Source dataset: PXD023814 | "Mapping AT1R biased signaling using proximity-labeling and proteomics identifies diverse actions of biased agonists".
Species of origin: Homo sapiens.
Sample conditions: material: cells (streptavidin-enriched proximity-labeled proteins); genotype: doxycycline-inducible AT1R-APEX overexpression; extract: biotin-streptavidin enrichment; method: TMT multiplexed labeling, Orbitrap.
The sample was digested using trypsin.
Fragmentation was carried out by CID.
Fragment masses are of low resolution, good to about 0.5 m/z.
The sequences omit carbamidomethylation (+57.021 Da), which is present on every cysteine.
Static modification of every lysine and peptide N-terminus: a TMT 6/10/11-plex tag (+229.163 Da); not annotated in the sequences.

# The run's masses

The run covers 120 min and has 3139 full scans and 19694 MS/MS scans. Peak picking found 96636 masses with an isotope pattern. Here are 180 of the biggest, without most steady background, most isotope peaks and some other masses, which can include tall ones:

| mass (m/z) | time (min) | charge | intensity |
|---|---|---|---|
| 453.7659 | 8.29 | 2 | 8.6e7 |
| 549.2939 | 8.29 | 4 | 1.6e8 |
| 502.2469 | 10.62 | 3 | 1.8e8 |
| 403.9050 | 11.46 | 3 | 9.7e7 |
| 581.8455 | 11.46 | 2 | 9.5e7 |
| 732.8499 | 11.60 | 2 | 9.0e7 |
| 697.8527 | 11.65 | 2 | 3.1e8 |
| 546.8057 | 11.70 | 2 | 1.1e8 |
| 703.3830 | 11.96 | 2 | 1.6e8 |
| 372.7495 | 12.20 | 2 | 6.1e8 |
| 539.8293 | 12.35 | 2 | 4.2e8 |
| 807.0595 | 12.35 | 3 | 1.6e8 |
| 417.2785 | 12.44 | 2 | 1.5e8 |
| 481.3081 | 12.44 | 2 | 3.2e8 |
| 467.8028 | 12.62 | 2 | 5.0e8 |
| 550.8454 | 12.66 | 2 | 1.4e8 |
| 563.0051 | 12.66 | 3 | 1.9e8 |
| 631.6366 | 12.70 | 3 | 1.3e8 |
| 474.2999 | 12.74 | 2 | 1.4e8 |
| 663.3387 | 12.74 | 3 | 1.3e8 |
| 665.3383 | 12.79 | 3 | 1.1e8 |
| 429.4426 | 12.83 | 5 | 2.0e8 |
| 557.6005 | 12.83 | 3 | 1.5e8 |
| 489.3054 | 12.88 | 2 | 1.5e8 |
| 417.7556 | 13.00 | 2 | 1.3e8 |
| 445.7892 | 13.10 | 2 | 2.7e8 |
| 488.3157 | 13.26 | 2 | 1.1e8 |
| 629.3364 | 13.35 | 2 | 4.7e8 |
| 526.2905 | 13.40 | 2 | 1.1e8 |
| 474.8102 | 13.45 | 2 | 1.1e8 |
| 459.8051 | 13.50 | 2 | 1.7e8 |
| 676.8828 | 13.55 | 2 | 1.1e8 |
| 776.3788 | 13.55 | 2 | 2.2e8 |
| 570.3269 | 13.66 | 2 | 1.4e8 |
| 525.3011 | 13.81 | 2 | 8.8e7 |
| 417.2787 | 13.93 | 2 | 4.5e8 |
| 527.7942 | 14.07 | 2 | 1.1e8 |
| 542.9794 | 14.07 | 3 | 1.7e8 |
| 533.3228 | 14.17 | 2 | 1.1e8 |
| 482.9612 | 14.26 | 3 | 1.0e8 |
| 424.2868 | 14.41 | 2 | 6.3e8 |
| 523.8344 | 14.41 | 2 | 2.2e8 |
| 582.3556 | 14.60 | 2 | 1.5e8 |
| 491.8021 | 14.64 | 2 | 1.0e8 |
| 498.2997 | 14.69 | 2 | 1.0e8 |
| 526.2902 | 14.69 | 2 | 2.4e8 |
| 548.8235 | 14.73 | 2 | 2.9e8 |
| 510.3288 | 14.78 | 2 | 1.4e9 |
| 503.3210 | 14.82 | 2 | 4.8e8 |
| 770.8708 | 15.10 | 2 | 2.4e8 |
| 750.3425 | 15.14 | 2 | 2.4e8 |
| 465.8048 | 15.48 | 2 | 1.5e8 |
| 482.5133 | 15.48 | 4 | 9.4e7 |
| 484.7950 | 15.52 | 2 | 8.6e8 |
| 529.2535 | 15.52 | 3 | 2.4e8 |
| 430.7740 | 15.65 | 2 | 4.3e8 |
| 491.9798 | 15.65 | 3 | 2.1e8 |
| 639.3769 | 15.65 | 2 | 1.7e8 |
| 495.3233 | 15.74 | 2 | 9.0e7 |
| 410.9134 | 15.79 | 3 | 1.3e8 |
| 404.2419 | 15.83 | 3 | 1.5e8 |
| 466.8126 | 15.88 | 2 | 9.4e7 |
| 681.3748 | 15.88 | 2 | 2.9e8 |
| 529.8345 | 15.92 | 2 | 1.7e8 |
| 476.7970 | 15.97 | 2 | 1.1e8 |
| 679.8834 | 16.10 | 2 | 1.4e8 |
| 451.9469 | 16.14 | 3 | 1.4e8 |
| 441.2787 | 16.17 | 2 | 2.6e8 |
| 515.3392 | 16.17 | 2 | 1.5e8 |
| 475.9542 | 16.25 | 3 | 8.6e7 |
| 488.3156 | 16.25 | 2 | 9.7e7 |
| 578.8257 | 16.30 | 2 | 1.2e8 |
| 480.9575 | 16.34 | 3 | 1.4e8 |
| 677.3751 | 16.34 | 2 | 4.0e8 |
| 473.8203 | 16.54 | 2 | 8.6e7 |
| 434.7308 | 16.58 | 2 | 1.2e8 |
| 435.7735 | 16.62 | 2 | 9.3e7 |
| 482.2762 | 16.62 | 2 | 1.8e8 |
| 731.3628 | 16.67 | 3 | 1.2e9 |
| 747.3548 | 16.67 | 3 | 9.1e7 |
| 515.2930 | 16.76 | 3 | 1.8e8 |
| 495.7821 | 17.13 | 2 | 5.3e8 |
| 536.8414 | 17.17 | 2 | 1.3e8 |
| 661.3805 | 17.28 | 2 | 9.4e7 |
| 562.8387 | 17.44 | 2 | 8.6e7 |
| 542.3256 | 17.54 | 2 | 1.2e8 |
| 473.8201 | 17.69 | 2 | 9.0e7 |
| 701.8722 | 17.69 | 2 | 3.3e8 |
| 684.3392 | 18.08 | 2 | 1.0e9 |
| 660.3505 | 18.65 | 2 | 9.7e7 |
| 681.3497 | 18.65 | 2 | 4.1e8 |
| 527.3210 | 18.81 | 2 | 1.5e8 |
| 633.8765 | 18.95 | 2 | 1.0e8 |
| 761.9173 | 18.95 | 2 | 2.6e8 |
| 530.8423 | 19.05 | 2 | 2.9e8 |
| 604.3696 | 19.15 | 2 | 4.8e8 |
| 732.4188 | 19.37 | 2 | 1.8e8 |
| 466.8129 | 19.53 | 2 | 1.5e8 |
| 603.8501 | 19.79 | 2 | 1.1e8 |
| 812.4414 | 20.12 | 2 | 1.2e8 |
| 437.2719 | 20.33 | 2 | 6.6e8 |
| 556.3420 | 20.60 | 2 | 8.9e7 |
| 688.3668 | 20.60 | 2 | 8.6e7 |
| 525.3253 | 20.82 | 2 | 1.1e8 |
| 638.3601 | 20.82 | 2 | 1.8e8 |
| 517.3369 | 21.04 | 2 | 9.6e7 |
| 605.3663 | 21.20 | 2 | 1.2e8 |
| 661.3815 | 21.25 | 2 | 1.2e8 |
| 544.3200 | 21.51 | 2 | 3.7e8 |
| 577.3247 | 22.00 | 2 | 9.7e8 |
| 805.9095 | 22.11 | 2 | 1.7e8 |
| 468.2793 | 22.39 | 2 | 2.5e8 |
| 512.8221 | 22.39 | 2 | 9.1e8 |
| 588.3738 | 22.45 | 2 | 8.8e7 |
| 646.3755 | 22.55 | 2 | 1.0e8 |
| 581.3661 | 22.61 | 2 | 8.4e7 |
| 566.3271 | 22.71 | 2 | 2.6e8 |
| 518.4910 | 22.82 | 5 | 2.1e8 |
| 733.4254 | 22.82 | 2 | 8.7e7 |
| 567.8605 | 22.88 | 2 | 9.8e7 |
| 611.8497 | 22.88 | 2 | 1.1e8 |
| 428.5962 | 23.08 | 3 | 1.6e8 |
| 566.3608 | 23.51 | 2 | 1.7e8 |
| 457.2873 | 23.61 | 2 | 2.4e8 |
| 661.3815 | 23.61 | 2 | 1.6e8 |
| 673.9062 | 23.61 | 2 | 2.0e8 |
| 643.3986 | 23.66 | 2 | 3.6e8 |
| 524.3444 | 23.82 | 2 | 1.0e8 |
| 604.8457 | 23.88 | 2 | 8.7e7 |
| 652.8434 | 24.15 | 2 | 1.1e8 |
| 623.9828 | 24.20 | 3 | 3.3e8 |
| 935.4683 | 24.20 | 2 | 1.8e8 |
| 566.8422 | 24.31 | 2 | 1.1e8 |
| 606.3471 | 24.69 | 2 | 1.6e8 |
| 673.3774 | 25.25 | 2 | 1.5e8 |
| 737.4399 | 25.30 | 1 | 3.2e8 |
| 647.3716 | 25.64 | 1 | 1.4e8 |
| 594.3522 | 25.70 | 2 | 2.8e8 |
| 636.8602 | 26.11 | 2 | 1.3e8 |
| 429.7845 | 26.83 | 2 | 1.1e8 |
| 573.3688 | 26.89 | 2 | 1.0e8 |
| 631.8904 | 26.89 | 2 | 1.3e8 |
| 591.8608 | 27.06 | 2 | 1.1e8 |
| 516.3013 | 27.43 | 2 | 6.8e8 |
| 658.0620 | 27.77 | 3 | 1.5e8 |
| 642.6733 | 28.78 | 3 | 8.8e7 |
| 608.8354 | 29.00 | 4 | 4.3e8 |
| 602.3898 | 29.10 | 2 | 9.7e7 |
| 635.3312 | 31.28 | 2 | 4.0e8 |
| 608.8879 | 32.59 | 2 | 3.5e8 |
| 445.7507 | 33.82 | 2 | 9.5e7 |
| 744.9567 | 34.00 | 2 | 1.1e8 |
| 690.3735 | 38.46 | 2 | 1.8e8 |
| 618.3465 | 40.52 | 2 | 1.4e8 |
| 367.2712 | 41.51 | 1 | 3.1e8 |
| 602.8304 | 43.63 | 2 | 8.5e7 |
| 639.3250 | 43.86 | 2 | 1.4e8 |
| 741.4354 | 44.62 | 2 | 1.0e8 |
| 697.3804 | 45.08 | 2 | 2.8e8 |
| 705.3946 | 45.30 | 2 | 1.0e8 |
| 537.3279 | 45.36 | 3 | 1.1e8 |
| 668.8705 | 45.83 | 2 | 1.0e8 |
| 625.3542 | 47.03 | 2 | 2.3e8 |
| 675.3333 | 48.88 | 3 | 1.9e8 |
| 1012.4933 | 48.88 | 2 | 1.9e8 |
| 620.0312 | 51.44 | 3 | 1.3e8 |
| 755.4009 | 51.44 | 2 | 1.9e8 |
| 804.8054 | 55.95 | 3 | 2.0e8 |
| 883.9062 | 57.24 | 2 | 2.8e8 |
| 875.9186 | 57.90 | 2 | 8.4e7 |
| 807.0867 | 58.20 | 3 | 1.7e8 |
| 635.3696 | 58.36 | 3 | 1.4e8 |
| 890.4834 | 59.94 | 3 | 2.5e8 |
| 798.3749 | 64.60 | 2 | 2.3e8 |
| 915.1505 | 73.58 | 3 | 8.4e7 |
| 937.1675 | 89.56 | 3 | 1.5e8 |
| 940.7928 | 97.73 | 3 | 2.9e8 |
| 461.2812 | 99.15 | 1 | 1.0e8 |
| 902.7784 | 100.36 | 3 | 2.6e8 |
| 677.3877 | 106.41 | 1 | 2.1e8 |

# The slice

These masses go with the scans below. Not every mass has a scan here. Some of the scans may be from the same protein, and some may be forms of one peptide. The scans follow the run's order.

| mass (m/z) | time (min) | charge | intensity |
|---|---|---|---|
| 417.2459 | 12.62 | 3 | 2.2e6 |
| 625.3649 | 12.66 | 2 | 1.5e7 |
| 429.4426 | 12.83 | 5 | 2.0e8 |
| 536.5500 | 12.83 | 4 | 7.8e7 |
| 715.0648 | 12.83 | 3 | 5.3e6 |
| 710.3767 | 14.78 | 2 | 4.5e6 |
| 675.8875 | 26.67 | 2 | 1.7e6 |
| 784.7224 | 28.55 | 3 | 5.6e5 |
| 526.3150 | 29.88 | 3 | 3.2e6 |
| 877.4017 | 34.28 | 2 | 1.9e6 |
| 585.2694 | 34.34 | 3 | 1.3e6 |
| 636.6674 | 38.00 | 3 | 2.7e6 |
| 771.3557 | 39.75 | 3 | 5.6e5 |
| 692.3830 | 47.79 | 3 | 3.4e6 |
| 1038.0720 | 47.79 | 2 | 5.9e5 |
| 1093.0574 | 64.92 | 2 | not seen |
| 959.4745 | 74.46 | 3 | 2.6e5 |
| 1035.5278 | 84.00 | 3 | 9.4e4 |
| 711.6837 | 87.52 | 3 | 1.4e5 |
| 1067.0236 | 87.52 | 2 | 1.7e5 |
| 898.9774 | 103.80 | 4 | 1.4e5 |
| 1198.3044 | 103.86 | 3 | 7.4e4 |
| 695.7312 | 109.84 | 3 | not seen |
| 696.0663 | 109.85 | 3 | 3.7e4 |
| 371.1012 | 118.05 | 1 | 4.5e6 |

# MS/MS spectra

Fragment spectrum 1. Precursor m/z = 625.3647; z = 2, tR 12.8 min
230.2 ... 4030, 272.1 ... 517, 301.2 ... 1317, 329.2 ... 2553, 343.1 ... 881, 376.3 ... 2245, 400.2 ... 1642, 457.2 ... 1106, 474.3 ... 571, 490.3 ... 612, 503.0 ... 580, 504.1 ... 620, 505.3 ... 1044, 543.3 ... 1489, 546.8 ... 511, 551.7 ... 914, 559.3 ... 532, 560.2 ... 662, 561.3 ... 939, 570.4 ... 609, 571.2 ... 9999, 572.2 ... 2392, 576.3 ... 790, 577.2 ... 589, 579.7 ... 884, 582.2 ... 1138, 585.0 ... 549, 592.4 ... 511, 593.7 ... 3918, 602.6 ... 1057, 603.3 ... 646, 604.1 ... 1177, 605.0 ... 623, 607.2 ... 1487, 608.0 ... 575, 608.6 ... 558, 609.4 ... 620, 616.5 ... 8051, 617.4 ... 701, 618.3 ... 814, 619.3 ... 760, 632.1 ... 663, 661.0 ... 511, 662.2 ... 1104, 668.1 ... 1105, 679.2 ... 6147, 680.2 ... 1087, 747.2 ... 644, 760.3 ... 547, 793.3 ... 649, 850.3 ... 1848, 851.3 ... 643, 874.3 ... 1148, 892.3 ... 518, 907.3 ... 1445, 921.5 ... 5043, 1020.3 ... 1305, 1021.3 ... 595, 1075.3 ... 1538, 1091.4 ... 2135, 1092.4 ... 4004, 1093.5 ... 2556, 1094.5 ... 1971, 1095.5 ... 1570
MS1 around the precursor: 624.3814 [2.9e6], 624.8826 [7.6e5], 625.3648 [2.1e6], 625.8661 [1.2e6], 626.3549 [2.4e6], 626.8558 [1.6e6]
Peptide call: VAGNPPPNVR
Estimated probability: 0.99
Next best: nothing close
Source protein: Tyrosine-protein kinase transmembrane receptor ROR2 (ROR2, Q01974)
Fragment assignments:
301.2: a1
329.2: b1
400.2: b2
457.2: b3
543.3: a4
571.2: b4
572.2: b4 M+1
582.2: y5
616.5: p-H2O 2+
662.2: y6-NH3
679.2: y6
680.2: y6 M+1
747.2: b6-H2O
793.3: y7
850.3: y8
851.3: y8 M+1
921.5: y9
1075.3: b9

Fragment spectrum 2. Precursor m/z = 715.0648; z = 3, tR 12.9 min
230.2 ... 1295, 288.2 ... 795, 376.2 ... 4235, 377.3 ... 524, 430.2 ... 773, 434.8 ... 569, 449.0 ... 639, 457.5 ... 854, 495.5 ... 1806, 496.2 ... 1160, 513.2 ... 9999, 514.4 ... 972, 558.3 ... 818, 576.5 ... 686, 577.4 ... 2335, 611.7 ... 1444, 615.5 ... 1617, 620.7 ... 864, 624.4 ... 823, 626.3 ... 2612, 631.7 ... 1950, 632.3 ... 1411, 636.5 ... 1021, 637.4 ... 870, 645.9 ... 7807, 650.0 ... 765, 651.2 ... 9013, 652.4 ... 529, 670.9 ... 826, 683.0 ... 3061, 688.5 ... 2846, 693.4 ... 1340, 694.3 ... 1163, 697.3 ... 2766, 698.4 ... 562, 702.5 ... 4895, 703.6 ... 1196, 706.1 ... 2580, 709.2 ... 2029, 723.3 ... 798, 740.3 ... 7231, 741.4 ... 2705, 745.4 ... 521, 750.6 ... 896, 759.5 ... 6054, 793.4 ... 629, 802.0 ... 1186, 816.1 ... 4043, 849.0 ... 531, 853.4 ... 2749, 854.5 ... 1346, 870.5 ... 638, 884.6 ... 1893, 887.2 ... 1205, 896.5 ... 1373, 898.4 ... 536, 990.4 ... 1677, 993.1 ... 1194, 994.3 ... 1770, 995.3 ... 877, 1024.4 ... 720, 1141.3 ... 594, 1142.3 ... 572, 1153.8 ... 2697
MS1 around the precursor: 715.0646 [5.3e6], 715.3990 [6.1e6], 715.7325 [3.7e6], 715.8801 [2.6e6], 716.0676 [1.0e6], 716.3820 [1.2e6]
Peptide call: TVQGSGHQEHINIHK
Estimated probability: 0.99
Next best: nothing close
Source protein: Src substrate cortactin (CTTN, Q14247)
Fragment assignments:
376.2: y1
377.3: y1 M+1
430.2: b2
449.0: b7 2+
496.2: y2-NH3 or y6 2+
513.2: y2
514.4: y2 M+1
558.3: b3
577.4: b9 2+
615.5: y8-H2O 2+ or b4
624.4: y8 2+
626.3: y3
645.9: b10 2+
702.5: b11 2+
709.2: p-H2O 3+
723.3: y4-NH3
740.3: y4
741.4: y4 M+1
759.5: b12 2+
793.4: y12 2+
816.1: b13 2+
853.4: y5
854.5: y5 M+1
884.6: b14 2+
896.5: b7
990.4: y6
1024.4: b8

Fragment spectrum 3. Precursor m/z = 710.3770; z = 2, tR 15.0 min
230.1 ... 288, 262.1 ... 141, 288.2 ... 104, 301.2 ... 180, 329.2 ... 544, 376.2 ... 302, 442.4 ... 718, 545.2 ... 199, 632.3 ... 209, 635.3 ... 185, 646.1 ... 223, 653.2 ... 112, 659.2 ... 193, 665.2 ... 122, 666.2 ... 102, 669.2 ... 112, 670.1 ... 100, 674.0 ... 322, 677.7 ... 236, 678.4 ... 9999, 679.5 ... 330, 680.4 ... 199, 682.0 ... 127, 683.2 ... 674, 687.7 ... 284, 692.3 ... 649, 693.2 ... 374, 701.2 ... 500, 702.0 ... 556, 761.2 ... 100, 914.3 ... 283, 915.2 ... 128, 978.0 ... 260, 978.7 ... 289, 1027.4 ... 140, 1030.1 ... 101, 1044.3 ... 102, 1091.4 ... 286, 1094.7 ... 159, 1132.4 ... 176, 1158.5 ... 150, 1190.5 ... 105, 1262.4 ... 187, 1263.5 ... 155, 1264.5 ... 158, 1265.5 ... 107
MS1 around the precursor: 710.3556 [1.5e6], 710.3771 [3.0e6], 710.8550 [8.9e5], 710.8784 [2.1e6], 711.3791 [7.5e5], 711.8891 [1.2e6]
Peptide call: VLPANSM[Oxidation]AESR
Estimated probability: 0.85
Next best: nothing close
Source protein: Plasma membrane calcium-transporting ATPase 4 (ATP2B4, P23634)
Fragment assignments:
329.2: b1
442.4: b2
678.4: y6-H2O
679.5: y6-H2O M+1
701.2: p-H2O 2+
1091.4: y10

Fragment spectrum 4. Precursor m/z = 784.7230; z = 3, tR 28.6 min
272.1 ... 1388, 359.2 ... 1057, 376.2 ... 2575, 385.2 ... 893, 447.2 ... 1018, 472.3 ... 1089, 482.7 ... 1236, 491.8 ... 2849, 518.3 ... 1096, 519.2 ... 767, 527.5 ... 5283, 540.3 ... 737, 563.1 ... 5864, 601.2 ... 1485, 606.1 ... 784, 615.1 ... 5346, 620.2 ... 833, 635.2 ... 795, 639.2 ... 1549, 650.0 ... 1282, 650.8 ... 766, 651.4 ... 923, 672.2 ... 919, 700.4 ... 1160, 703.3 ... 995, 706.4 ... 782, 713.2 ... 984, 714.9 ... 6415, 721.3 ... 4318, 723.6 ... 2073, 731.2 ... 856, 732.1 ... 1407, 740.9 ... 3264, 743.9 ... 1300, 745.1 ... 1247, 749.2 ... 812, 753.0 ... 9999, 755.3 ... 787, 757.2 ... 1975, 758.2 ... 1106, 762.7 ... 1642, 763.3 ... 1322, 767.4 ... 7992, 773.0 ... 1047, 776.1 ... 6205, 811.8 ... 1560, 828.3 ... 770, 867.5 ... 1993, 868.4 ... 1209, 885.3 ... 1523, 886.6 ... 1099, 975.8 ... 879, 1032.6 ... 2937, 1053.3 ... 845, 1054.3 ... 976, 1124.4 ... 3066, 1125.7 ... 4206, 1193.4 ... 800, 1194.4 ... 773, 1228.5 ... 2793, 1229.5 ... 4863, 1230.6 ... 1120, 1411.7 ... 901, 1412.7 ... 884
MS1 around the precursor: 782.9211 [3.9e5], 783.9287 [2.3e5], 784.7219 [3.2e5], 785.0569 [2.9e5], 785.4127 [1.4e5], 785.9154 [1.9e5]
Peptide call: EPEQDGPAAPADGSTVESLPR
Estimated probability: 0.99
Next best: nothing close
Source protein: Apoptosis-stimulating of p53 protein 1 (PPP1R13B, Q96KQ4)
Fragment assignments:
272.1: y2
359.2: b1
385.2: y3
472.3: y4
601.2: y5
615.1: y12 2+
650.0: y13 2+
700.4: y6
713.2: b4
762.7: y16 2+
767.4: b14-H2O 2+
776.1: b14 2+
828.3: b5
885.3: b6
1053.3: b8
1124.4: b9
1228.5: y12

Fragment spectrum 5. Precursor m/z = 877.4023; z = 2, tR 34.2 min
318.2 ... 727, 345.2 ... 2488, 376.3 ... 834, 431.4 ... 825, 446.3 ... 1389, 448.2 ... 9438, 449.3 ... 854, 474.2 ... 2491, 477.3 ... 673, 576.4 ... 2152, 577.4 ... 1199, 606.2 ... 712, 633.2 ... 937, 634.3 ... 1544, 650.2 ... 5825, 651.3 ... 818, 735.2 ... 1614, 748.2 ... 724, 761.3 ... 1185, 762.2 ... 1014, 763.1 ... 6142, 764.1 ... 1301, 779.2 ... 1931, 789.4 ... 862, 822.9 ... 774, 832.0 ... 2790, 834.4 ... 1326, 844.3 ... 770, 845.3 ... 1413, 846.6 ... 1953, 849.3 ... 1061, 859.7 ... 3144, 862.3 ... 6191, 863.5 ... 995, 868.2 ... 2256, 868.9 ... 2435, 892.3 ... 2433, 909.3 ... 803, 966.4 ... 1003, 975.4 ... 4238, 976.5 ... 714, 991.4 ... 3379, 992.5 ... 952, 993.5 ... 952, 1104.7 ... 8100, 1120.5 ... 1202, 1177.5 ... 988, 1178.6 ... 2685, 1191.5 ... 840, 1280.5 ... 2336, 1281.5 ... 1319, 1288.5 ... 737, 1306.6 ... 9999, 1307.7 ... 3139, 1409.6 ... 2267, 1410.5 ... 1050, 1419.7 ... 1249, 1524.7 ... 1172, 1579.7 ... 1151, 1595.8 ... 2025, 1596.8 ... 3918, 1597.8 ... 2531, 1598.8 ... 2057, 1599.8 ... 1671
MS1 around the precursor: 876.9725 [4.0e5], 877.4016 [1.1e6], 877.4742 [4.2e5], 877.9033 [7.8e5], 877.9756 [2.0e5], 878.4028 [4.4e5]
Peptide call: DECEVLESDLCR
Estimated probability: 0.99
Next best: nothing close
Source protein: Tyrosine-protein kinase transmembrane receptor ROR2 (ROR2, Q01974)
Fragment assignments:
318.2: y2-NH3
345.2: b1
446.3: a2
448.2: y3
449.3: y3 M+1
474.2: b2
606.2: a3
633.2: y5-NH3
634.3: b3
650.2: y5
651.3: y5 M+1
735.2: a4
761.3: y6-H2O
763.1: b4
764.1: b4 M+1
779.2: y6
834.4: a5
844.3: b5-H2O
862.3: b5
863.5: b5 M+1
868.2: p-H2O 2+
892.3: y7
975.4: b6
976.5: b6 M+1
991.4: y8
992.5: y8 M+1
1104.7: b7
1120.5: y9
1191.5: b8
1280.5: y10
1281.5: y10 M+1
1288.5: b9-H2O
1306.6: b9
1307.7: b9 M+1
1409.6: y11
1410.5: y11 M+1
1419.7: b10
1579.7: b11

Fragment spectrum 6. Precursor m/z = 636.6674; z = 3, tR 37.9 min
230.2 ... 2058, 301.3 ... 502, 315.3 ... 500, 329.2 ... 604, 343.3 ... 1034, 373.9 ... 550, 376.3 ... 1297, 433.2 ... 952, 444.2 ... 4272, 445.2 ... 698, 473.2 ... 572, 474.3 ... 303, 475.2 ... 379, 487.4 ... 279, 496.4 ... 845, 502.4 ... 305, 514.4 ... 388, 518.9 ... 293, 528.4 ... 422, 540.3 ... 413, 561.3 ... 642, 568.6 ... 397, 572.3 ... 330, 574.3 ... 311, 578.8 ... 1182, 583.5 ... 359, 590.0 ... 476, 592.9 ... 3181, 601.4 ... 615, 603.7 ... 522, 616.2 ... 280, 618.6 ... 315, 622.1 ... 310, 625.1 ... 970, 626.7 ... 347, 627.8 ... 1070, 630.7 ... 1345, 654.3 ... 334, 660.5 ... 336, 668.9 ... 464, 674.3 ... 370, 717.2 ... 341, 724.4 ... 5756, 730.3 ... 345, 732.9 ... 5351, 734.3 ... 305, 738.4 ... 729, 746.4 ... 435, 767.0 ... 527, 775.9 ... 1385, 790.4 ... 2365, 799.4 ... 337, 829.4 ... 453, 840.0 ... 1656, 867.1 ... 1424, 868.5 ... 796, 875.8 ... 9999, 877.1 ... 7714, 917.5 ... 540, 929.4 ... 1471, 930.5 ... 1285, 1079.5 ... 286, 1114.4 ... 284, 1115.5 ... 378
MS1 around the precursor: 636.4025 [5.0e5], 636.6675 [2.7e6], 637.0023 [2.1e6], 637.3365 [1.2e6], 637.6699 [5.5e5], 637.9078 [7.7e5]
Peptide call: not identified

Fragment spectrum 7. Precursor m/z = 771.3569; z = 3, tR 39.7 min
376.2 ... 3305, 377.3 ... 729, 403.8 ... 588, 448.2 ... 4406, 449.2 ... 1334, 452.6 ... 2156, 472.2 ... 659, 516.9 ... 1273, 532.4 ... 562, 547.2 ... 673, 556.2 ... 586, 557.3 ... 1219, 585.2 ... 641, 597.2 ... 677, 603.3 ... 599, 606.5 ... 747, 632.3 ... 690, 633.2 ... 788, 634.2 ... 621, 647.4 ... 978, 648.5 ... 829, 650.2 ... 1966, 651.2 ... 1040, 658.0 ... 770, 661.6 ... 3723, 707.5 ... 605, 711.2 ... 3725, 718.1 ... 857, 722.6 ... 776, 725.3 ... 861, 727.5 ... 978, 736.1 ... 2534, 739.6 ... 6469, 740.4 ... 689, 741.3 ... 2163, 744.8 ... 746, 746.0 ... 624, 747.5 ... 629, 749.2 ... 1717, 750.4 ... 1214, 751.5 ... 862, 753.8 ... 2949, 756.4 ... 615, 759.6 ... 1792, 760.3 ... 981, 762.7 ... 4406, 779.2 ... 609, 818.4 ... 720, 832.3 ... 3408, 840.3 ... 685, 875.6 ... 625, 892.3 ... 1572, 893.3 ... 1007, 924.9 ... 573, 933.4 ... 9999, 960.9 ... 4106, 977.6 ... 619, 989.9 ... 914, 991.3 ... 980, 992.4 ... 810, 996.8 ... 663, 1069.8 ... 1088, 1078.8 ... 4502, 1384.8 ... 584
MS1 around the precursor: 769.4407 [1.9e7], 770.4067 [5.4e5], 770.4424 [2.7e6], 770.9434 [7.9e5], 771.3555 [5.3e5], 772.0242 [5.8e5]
Relative to scan 5, this peptide measures about 558.26 Da heavier. Shared peaks include scan 5's y3, y5, y6, y7 and y8.
Peptide call: ELCRDECEVLESDLCR
Estimated probability: 0.99
Next best: nothing close
Source protein: Tyrosine-protein kinase transmembrane receptor ROR2 (ROR2, Q01974)
Fragment assignments:
448.2: y3
449.2: y3 M+1
452.6: b5 2+
472.2: b2
516.9: b6 2+
633.2: y5-NH3
650.2: y5
651.2: y5 M+1
661.6: b8 2+
711.2: b9 2+
753.8: y12-H2O 2+
760.3: a4
762.7: y12 2+
779.2: y6
832.3: b11 2+
892.3: y7
893.3: y7 M+1
933.4: b13 2+
977.6: y15 2+
989.9: b14 2+
991.3: y8
1069.8: b15 2+

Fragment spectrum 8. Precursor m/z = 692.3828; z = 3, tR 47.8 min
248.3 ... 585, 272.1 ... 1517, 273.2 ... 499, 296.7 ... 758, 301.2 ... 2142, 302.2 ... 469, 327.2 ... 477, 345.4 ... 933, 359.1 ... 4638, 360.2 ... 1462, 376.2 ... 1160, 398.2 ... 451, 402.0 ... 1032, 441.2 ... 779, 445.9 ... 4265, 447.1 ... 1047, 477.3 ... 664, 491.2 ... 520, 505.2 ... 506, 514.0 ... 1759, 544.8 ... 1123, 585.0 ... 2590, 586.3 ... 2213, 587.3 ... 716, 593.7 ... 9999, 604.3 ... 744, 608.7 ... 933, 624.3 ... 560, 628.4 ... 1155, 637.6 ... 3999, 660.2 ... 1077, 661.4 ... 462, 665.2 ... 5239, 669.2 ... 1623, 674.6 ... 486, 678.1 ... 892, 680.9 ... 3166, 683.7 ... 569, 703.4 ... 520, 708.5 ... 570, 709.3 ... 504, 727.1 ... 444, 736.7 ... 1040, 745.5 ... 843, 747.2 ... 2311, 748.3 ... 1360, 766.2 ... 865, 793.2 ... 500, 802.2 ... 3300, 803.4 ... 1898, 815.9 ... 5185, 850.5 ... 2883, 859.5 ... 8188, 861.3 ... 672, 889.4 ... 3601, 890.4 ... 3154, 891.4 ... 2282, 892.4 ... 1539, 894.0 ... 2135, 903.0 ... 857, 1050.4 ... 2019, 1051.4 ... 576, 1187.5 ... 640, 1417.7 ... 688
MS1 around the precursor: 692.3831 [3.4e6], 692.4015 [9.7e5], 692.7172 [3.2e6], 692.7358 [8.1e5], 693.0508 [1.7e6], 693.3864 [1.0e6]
Peptide call: APPPPISPTQLSDVSSPR
Estimated probability: 0.99
Next best: nothing close
Source protein: Ankycorbin (RAI14, Q9P0K7)
Fragment assignments:
272.1: y2
301.2: b1
359.1: y3
360.2: y3 M+1
398.2: b2
445.9: y4
477.3: b3-H2O
593.7: y11 2+
608.7: b10 2+
637.6: y12 2+
660.2: y6
661.4: y6 M+1
665.2: b11 2+
708.5: b12 2+
747.2: y7
748.3: y7 M+1
766.2: b13 2+
802.2: b6
803.4: b6 M+1
815.9: b14 2+
861.3: a7
889.4: b7
903.0: b16 2+

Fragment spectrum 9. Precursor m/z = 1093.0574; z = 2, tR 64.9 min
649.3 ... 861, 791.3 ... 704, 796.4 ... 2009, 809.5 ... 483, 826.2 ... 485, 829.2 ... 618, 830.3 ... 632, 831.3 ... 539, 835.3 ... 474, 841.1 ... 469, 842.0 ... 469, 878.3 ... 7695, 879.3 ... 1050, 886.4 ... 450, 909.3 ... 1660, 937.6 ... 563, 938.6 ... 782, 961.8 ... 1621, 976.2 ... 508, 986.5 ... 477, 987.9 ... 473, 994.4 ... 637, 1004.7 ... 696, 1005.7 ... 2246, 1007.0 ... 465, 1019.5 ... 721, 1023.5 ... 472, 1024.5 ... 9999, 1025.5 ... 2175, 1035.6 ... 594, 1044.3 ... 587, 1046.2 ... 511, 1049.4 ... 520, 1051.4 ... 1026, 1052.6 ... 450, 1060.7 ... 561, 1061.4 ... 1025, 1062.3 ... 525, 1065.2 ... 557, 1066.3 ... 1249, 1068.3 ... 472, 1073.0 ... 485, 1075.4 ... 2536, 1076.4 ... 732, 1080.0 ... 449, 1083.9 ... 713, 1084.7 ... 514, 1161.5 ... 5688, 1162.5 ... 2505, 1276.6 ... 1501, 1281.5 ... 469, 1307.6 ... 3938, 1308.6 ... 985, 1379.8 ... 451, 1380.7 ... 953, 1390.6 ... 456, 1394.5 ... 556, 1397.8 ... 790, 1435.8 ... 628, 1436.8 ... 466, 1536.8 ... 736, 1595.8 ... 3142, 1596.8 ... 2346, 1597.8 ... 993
Peptide call: GQSFFIDAPDSPATLAYR
Estimated probability: 0.90
Next best: nothing close
Source protein: Cytosolic Fe-S cluster assembly factor NUBP1 (NUBP1, P53384)
Fragment assignments:
649.3: b4
791.3: y7
796.4: b5
878.3: y8
879.3: y8 M+1
909.3: b6
1024.5: b7
1025.5: b7 M+1
1161.5: y11
1162.5: y11 M+1
1276.6: y12
1307.6: b10
1308.6: b10 M+1
1394.5: b11
1536.8: y14

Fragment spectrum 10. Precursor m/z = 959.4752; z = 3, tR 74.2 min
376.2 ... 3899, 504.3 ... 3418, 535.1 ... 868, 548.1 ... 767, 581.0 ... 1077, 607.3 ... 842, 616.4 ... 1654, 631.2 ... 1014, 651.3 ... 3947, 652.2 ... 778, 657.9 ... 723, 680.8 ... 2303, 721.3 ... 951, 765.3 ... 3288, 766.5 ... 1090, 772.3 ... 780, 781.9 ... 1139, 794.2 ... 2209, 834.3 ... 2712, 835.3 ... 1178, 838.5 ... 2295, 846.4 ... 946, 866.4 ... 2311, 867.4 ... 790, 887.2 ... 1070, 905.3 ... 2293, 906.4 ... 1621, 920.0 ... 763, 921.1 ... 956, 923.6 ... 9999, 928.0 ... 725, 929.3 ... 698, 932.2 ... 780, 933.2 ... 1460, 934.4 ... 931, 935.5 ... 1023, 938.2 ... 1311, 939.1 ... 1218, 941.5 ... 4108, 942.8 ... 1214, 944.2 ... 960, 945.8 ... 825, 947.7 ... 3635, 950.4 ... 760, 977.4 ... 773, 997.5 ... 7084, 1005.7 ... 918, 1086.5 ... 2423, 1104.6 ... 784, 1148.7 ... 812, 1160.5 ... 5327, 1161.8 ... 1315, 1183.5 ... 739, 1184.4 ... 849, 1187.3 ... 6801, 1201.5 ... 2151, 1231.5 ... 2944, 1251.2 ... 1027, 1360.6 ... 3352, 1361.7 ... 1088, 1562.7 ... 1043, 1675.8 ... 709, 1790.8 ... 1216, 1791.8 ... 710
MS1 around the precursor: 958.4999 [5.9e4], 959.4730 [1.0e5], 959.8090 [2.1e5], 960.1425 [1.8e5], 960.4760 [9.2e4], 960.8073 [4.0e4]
Peptide call: ETFNLYYAESDLDYGTNFQK
Estimated probability: 0.99
Next best: nothing close
Source protein: Ephrin type-A receptor 2 (EPHA2, P29317)
Fragment assignments:
376.2: y1
504.3: y2
607.3: b3
616.4: b8 2+
651.3: y3
652.2: y3 M+1
657.9: y9 2+
680.8: b9 2+
721.3: b4
765.3: y4
766.5: y4 M+1
781.9: b11 2+
834.3: b5
835.3: b5 M+1
838.5: b12 2+
866.4: y5
867.4: y5 M+1
923.6: y6
977.4: b14 2+
997.5: b6
1005.7: b15 2+
1086.5: y7
1104.6: b17-H2O 2+
1160.5: b7
1183.5: y8-H2O
1184.4: y8-NH3
1187.3: b18 2+
1201.5: y8
1231.5: b8
1251.2: b19 2+ or y19-NH3 2+
1360.6: b9
1361.7: b9 M+1
1562.7: b11
1675.8: b12
1790.8: b13
1791.8: b13 M+1

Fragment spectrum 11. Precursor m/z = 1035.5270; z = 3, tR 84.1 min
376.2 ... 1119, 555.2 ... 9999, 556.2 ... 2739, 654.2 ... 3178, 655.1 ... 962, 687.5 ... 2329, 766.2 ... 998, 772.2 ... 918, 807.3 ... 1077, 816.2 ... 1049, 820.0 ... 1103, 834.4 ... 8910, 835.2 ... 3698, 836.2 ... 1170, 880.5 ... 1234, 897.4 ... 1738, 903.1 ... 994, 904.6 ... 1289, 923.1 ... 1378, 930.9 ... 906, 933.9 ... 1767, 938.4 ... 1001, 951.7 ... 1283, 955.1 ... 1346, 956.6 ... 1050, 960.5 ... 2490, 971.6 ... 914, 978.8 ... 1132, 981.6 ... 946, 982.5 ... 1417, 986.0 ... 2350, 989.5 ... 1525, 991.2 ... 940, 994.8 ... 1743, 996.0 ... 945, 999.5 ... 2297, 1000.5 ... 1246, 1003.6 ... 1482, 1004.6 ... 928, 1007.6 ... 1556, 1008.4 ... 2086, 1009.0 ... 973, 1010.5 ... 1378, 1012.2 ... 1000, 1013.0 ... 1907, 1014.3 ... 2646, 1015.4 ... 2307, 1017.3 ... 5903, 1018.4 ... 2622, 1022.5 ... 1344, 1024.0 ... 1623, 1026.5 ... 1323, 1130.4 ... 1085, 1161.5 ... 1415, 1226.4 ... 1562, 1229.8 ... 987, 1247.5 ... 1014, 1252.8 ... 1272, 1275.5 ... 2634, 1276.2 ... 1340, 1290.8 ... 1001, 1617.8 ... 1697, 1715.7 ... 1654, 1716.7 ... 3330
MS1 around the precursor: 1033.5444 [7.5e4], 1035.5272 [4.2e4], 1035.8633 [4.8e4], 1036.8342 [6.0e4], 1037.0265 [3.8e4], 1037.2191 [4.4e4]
Peptide call: ESQIFPPTTGGAELM[Oxidation]CQDLEVPLLGR via the M+1 peak
Estimated probability: 0.55
Next best: nothing close
Source protein: Cytosolic Fe-S cluster assembly factor NUBP1 (NUBP1, P53384), if the peptide is right
Fragment assignments:
555.2: y5
654.2: y6
655.1: y6 M+1
687.5: b4
834.4: b5
835.2: b5 M+1
880.5: y15 2+
903.1: b15 2+
1010.5: b7-H2O
1275.5: b21 2+

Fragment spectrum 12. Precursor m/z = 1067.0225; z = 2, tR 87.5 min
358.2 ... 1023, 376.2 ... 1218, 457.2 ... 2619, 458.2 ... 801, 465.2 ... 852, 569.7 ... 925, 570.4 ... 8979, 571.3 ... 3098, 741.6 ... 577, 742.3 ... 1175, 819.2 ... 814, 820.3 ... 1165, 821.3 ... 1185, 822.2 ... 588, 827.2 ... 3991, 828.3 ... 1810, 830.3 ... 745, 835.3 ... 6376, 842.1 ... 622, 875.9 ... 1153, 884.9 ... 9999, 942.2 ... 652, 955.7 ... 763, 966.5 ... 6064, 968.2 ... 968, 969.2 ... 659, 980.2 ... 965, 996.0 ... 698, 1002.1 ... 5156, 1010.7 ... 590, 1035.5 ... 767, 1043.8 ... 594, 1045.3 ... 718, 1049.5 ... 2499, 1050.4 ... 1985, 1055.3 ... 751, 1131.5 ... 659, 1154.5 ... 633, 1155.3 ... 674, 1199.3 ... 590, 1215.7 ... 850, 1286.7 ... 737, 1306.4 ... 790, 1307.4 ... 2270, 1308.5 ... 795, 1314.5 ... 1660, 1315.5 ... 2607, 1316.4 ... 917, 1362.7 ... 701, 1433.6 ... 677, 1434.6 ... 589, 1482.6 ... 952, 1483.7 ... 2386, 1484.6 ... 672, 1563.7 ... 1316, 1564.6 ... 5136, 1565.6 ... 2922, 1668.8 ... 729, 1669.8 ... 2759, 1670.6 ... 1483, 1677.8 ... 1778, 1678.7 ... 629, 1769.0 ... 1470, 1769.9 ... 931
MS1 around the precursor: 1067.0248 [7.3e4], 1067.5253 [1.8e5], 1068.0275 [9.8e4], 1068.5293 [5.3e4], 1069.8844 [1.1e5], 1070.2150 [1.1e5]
Peptide call: QVLPCPDDCPAWVYAL
Estimated probability: 0.99
Next best: nothing close
Source protein: Tyrosine-protein kinase transmembrane receptor ROR2 (ROR2, Q01974)
Fragment assignments:
358.2: b1
457.2: b2
458.2: b2 M+1
465.2: y4
570.4: b3
571.3: b3 M+1
819.2: y7
827.2: b5
828.3: b5 M+1
1154.5: b8
1306.4: y11
1314.5: b9
1482.6: b11
1563.7: y13
1668.8: b12

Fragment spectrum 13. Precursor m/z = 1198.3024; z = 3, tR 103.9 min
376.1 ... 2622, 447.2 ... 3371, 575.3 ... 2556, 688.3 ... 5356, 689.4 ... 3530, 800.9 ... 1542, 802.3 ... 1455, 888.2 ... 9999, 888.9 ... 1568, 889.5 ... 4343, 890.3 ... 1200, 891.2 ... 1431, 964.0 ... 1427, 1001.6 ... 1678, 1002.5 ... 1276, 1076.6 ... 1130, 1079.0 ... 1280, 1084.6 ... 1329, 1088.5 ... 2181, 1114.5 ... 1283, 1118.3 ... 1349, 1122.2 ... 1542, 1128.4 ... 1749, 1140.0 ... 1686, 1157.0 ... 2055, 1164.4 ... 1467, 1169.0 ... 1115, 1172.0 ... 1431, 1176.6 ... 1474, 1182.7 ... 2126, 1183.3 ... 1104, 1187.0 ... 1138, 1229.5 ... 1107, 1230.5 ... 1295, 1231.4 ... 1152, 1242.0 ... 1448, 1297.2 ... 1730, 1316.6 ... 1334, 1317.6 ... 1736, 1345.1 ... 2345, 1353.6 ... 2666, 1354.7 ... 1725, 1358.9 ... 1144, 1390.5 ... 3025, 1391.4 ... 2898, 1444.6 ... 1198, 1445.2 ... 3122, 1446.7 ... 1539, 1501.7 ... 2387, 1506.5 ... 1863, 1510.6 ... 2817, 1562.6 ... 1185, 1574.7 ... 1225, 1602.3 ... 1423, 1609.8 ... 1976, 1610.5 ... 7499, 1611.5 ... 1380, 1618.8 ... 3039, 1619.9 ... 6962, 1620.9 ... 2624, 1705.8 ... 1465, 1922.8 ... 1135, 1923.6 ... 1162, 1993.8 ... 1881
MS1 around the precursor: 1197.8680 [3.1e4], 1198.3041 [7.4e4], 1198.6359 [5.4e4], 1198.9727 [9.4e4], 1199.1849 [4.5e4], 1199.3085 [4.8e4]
Peptide call: LSDSTTGADSLLDISSEADQQDLLSLLQAK
Estimated probability: 0.99
Next best: nothing close
Source protein: Ankycorbin (RAI14, Q9P0K7)
Fragment assignments:
376.1: y1
447.2: y2
575.3: y3
688.3: y4
888.2: b16-H2O 2+ or y6
891.2: b7
1001.6: y7
1002.5: y7 M+1
1114.5: y8
1118.3: b20 2+
1164.4: b10
1182.7: b21 2+
1229.5: y9
1316.6: y22 2+
1390.5: b12
1391.4: b12 M+1
1609.8: b29 2+
1618.8: b14
1705.8: b15

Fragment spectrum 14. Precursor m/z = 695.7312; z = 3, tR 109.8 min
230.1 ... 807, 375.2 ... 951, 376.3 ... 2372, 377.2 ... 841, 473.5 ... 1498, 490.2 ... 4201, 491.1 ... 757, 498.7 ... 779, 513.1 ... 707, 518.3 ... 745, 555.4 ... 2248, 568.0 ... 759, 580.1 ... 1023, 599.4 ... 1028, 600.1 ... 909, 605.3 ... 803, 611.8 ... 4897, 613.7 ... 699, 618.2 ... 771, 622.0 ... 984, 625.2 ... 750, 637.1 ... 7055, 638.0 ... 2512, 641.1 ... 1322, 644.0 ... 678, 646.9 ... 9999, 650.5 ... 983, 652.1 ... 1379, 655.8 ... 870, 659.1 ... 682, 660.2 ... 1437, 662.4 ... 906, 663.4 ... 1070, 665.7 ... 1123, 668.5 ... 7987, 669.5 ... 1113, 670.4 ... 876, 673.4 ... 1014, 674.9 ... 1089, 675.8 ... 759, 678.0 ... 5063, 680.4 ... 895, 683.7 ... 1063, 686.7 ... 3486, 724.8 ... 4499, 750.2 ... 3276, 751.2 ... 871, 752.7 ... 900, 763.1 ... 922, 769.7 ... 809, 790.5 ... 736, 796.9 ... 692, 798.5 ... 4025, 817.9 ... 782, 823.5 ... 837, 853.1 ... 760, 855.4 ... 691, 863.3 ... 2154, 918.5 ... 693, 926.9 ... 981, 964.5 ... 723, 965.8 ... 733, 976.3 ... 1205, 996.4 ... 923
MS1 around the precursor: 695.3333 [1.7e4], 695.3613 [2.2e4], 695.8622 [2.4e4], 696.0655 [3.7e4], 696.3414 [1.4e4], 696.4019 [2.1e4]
Peptide call: QIEDPLAILILFDEAR
Estimated probability: 0.99
Next best: nothing close
Source protein: Krev interaction trapped protein 1 (KRIT1, O00522)
Fragment assignments:
490.2: y4
491.1: y4 M+1
498.7: b7 2+
555.4: b8 2+
600.1: b3
611.8: b9 2+
637.1: y5
638.0: y5 M+1
668.5: b10 2+
724.8: b11 2+
750.2: y6
751.2: y6 M+1
798.5: b12 2+
855.4: y15-H2O 2+
863.3: y7
976.3: y8
996.4: b7

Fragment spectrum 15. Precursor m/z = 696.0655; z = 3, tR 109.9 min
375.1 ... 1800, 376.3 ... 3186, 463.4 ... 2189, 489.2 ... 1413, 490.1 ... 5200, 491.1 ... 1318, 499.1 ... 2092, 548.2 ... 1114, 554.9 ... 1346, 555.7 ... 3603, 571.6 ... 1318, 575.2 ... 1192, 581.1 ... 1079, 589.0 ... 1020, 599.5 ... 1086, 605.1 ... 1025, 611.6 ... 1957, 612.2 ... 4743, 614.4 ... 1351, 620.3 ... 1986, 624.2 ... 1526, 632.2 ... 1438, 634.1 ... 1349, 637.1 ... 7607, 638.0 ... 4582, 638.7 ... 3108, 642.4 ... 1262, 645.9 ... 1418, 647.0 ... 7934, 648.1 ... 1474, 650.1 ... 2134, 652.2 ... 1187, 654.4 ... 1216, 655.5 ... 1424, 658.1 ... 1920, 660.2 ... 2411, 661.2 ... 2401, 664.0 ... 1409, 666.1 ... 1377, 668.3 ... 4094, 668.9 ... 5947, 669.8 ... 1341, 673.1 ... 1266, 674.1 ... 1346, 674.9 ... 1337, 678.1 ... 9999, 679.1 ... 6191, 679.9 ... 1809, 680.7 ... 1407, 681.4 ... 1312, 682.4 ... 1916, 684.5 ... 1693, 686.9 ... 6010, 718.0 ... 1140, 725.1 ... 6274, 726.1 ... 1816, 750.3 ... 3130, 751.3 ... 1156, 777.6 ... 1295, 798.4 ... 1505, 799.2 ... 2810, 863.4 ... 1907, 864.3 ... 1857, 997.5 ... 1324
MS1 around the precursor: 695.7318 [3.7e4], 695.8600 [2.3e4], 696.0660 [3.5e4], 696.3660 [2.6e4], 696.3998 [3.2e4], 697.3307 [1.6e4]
Peptide call: QIEDPLAILILFDEAR via the M+1 peak
Estimated probability: 0.85
Next best: nothing close
Source protein: Krev interaction trapped protein 1 (KRIT1, O00522)
Fragment assignments:
375.1: y3
490.1: y4
491.1: y4 M+1
555.7: b8 2+
581.1: y10 2+
612.2: b9 2+
637.1: y5
668.3: b10 2+
725.1: b11 2+
750.3: y6
751.3: y6 M+1
798.4: b12 2+
863.4: y7

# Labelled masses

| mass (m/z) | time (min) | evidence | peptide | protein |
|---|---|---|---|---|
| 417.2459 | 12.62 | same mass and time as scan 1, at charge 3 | VAGNPPPNVR | ROR2 |
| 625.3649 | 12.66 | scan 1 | VAGNPPPNVR | ROR2 |
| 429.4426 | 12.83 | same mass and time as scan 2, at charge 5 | TVQGSGHQEHINIHK | CTTN |
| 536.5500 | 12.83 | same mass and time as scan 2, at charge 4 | TVQGSGHQEHINIHK | CTTN |
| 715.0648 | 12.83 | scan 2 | TVQGSGHQEHINIHK | CTTN |
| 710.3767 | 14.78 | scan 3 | VLPANSM[Oxidation]AESR | ATP2B4 |
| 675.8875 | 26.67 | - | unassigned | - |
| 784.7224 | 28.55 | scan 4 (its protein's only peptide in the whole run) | EPEQDGPAAPADGSTVESLPR | PPP1R13B (rests on one peptide) |
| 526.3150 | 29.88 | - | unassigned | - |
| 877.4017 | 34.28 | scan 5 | DECEVLESDLCR | ROR2 |
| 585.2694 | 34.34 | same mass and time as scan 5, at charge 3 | DECEVLESDLCR | ROR2 |
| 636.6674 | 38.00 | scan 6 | unassigned | - |
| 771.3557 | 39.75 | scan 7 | ELCRDECEVLESDLCR | ROR2 |
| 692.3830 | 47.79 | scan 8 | APPPPISPTQLSDVSSPR | RAI14 |
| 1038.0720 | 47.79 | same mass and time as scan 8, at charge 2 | APPPPISPTQLSDVSSPR | RAI14 |
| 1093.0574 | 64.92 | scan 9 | GQSFFIDAPDSPATLAYR | NUBP1 |
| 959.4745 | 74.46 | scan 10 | ETFNLYYAESDLDYGTNFQK | EPHA2 |
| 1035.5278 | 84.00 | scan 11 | ESQIFPPTTGGAELM[Oxidation]CQDLEVPLLGR via the M+1 peak (uncertain) | NUBP1, if the peptide is right |
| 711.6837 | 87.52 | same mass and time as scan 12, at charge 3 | QVLPCPDDCPAWVYAL | ROR2 |
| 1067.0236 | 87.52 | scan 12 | QVLPCPDDCPAWVYAL | ROR2 |
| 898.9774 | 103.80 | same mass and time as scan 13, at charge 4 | LSDSTTGADSLLDISSEADQQDLLSLLQAK | RAI14 |
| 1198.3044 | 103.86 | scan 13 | LSDSTTGADSLLDISSEADQQDLLSLLQAK | RAI14 |
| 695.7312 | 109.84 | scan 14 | QIEDPLAILILFDEAR | KRIT1 |
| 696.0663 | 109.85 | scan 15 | QIEDPLAILILFDEAR via the M+1 peak | KRIT1 |
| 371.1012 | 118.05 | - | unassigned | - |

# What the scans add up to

- Scans 1, 5, 7 and 12: 4 peptides of Tyrosine-protein kinase transmembrane receptor ROR2 (ROR2, Q01974). These scans cover residues 85-94, 250-265 and 709-724 of its 943 residues.
- Scans 8 and 13: 2 peptides of Ankycorbin (RAI14, Q9P0K7). These scans cover residues 275-292 and 326-355 of its 980 residues.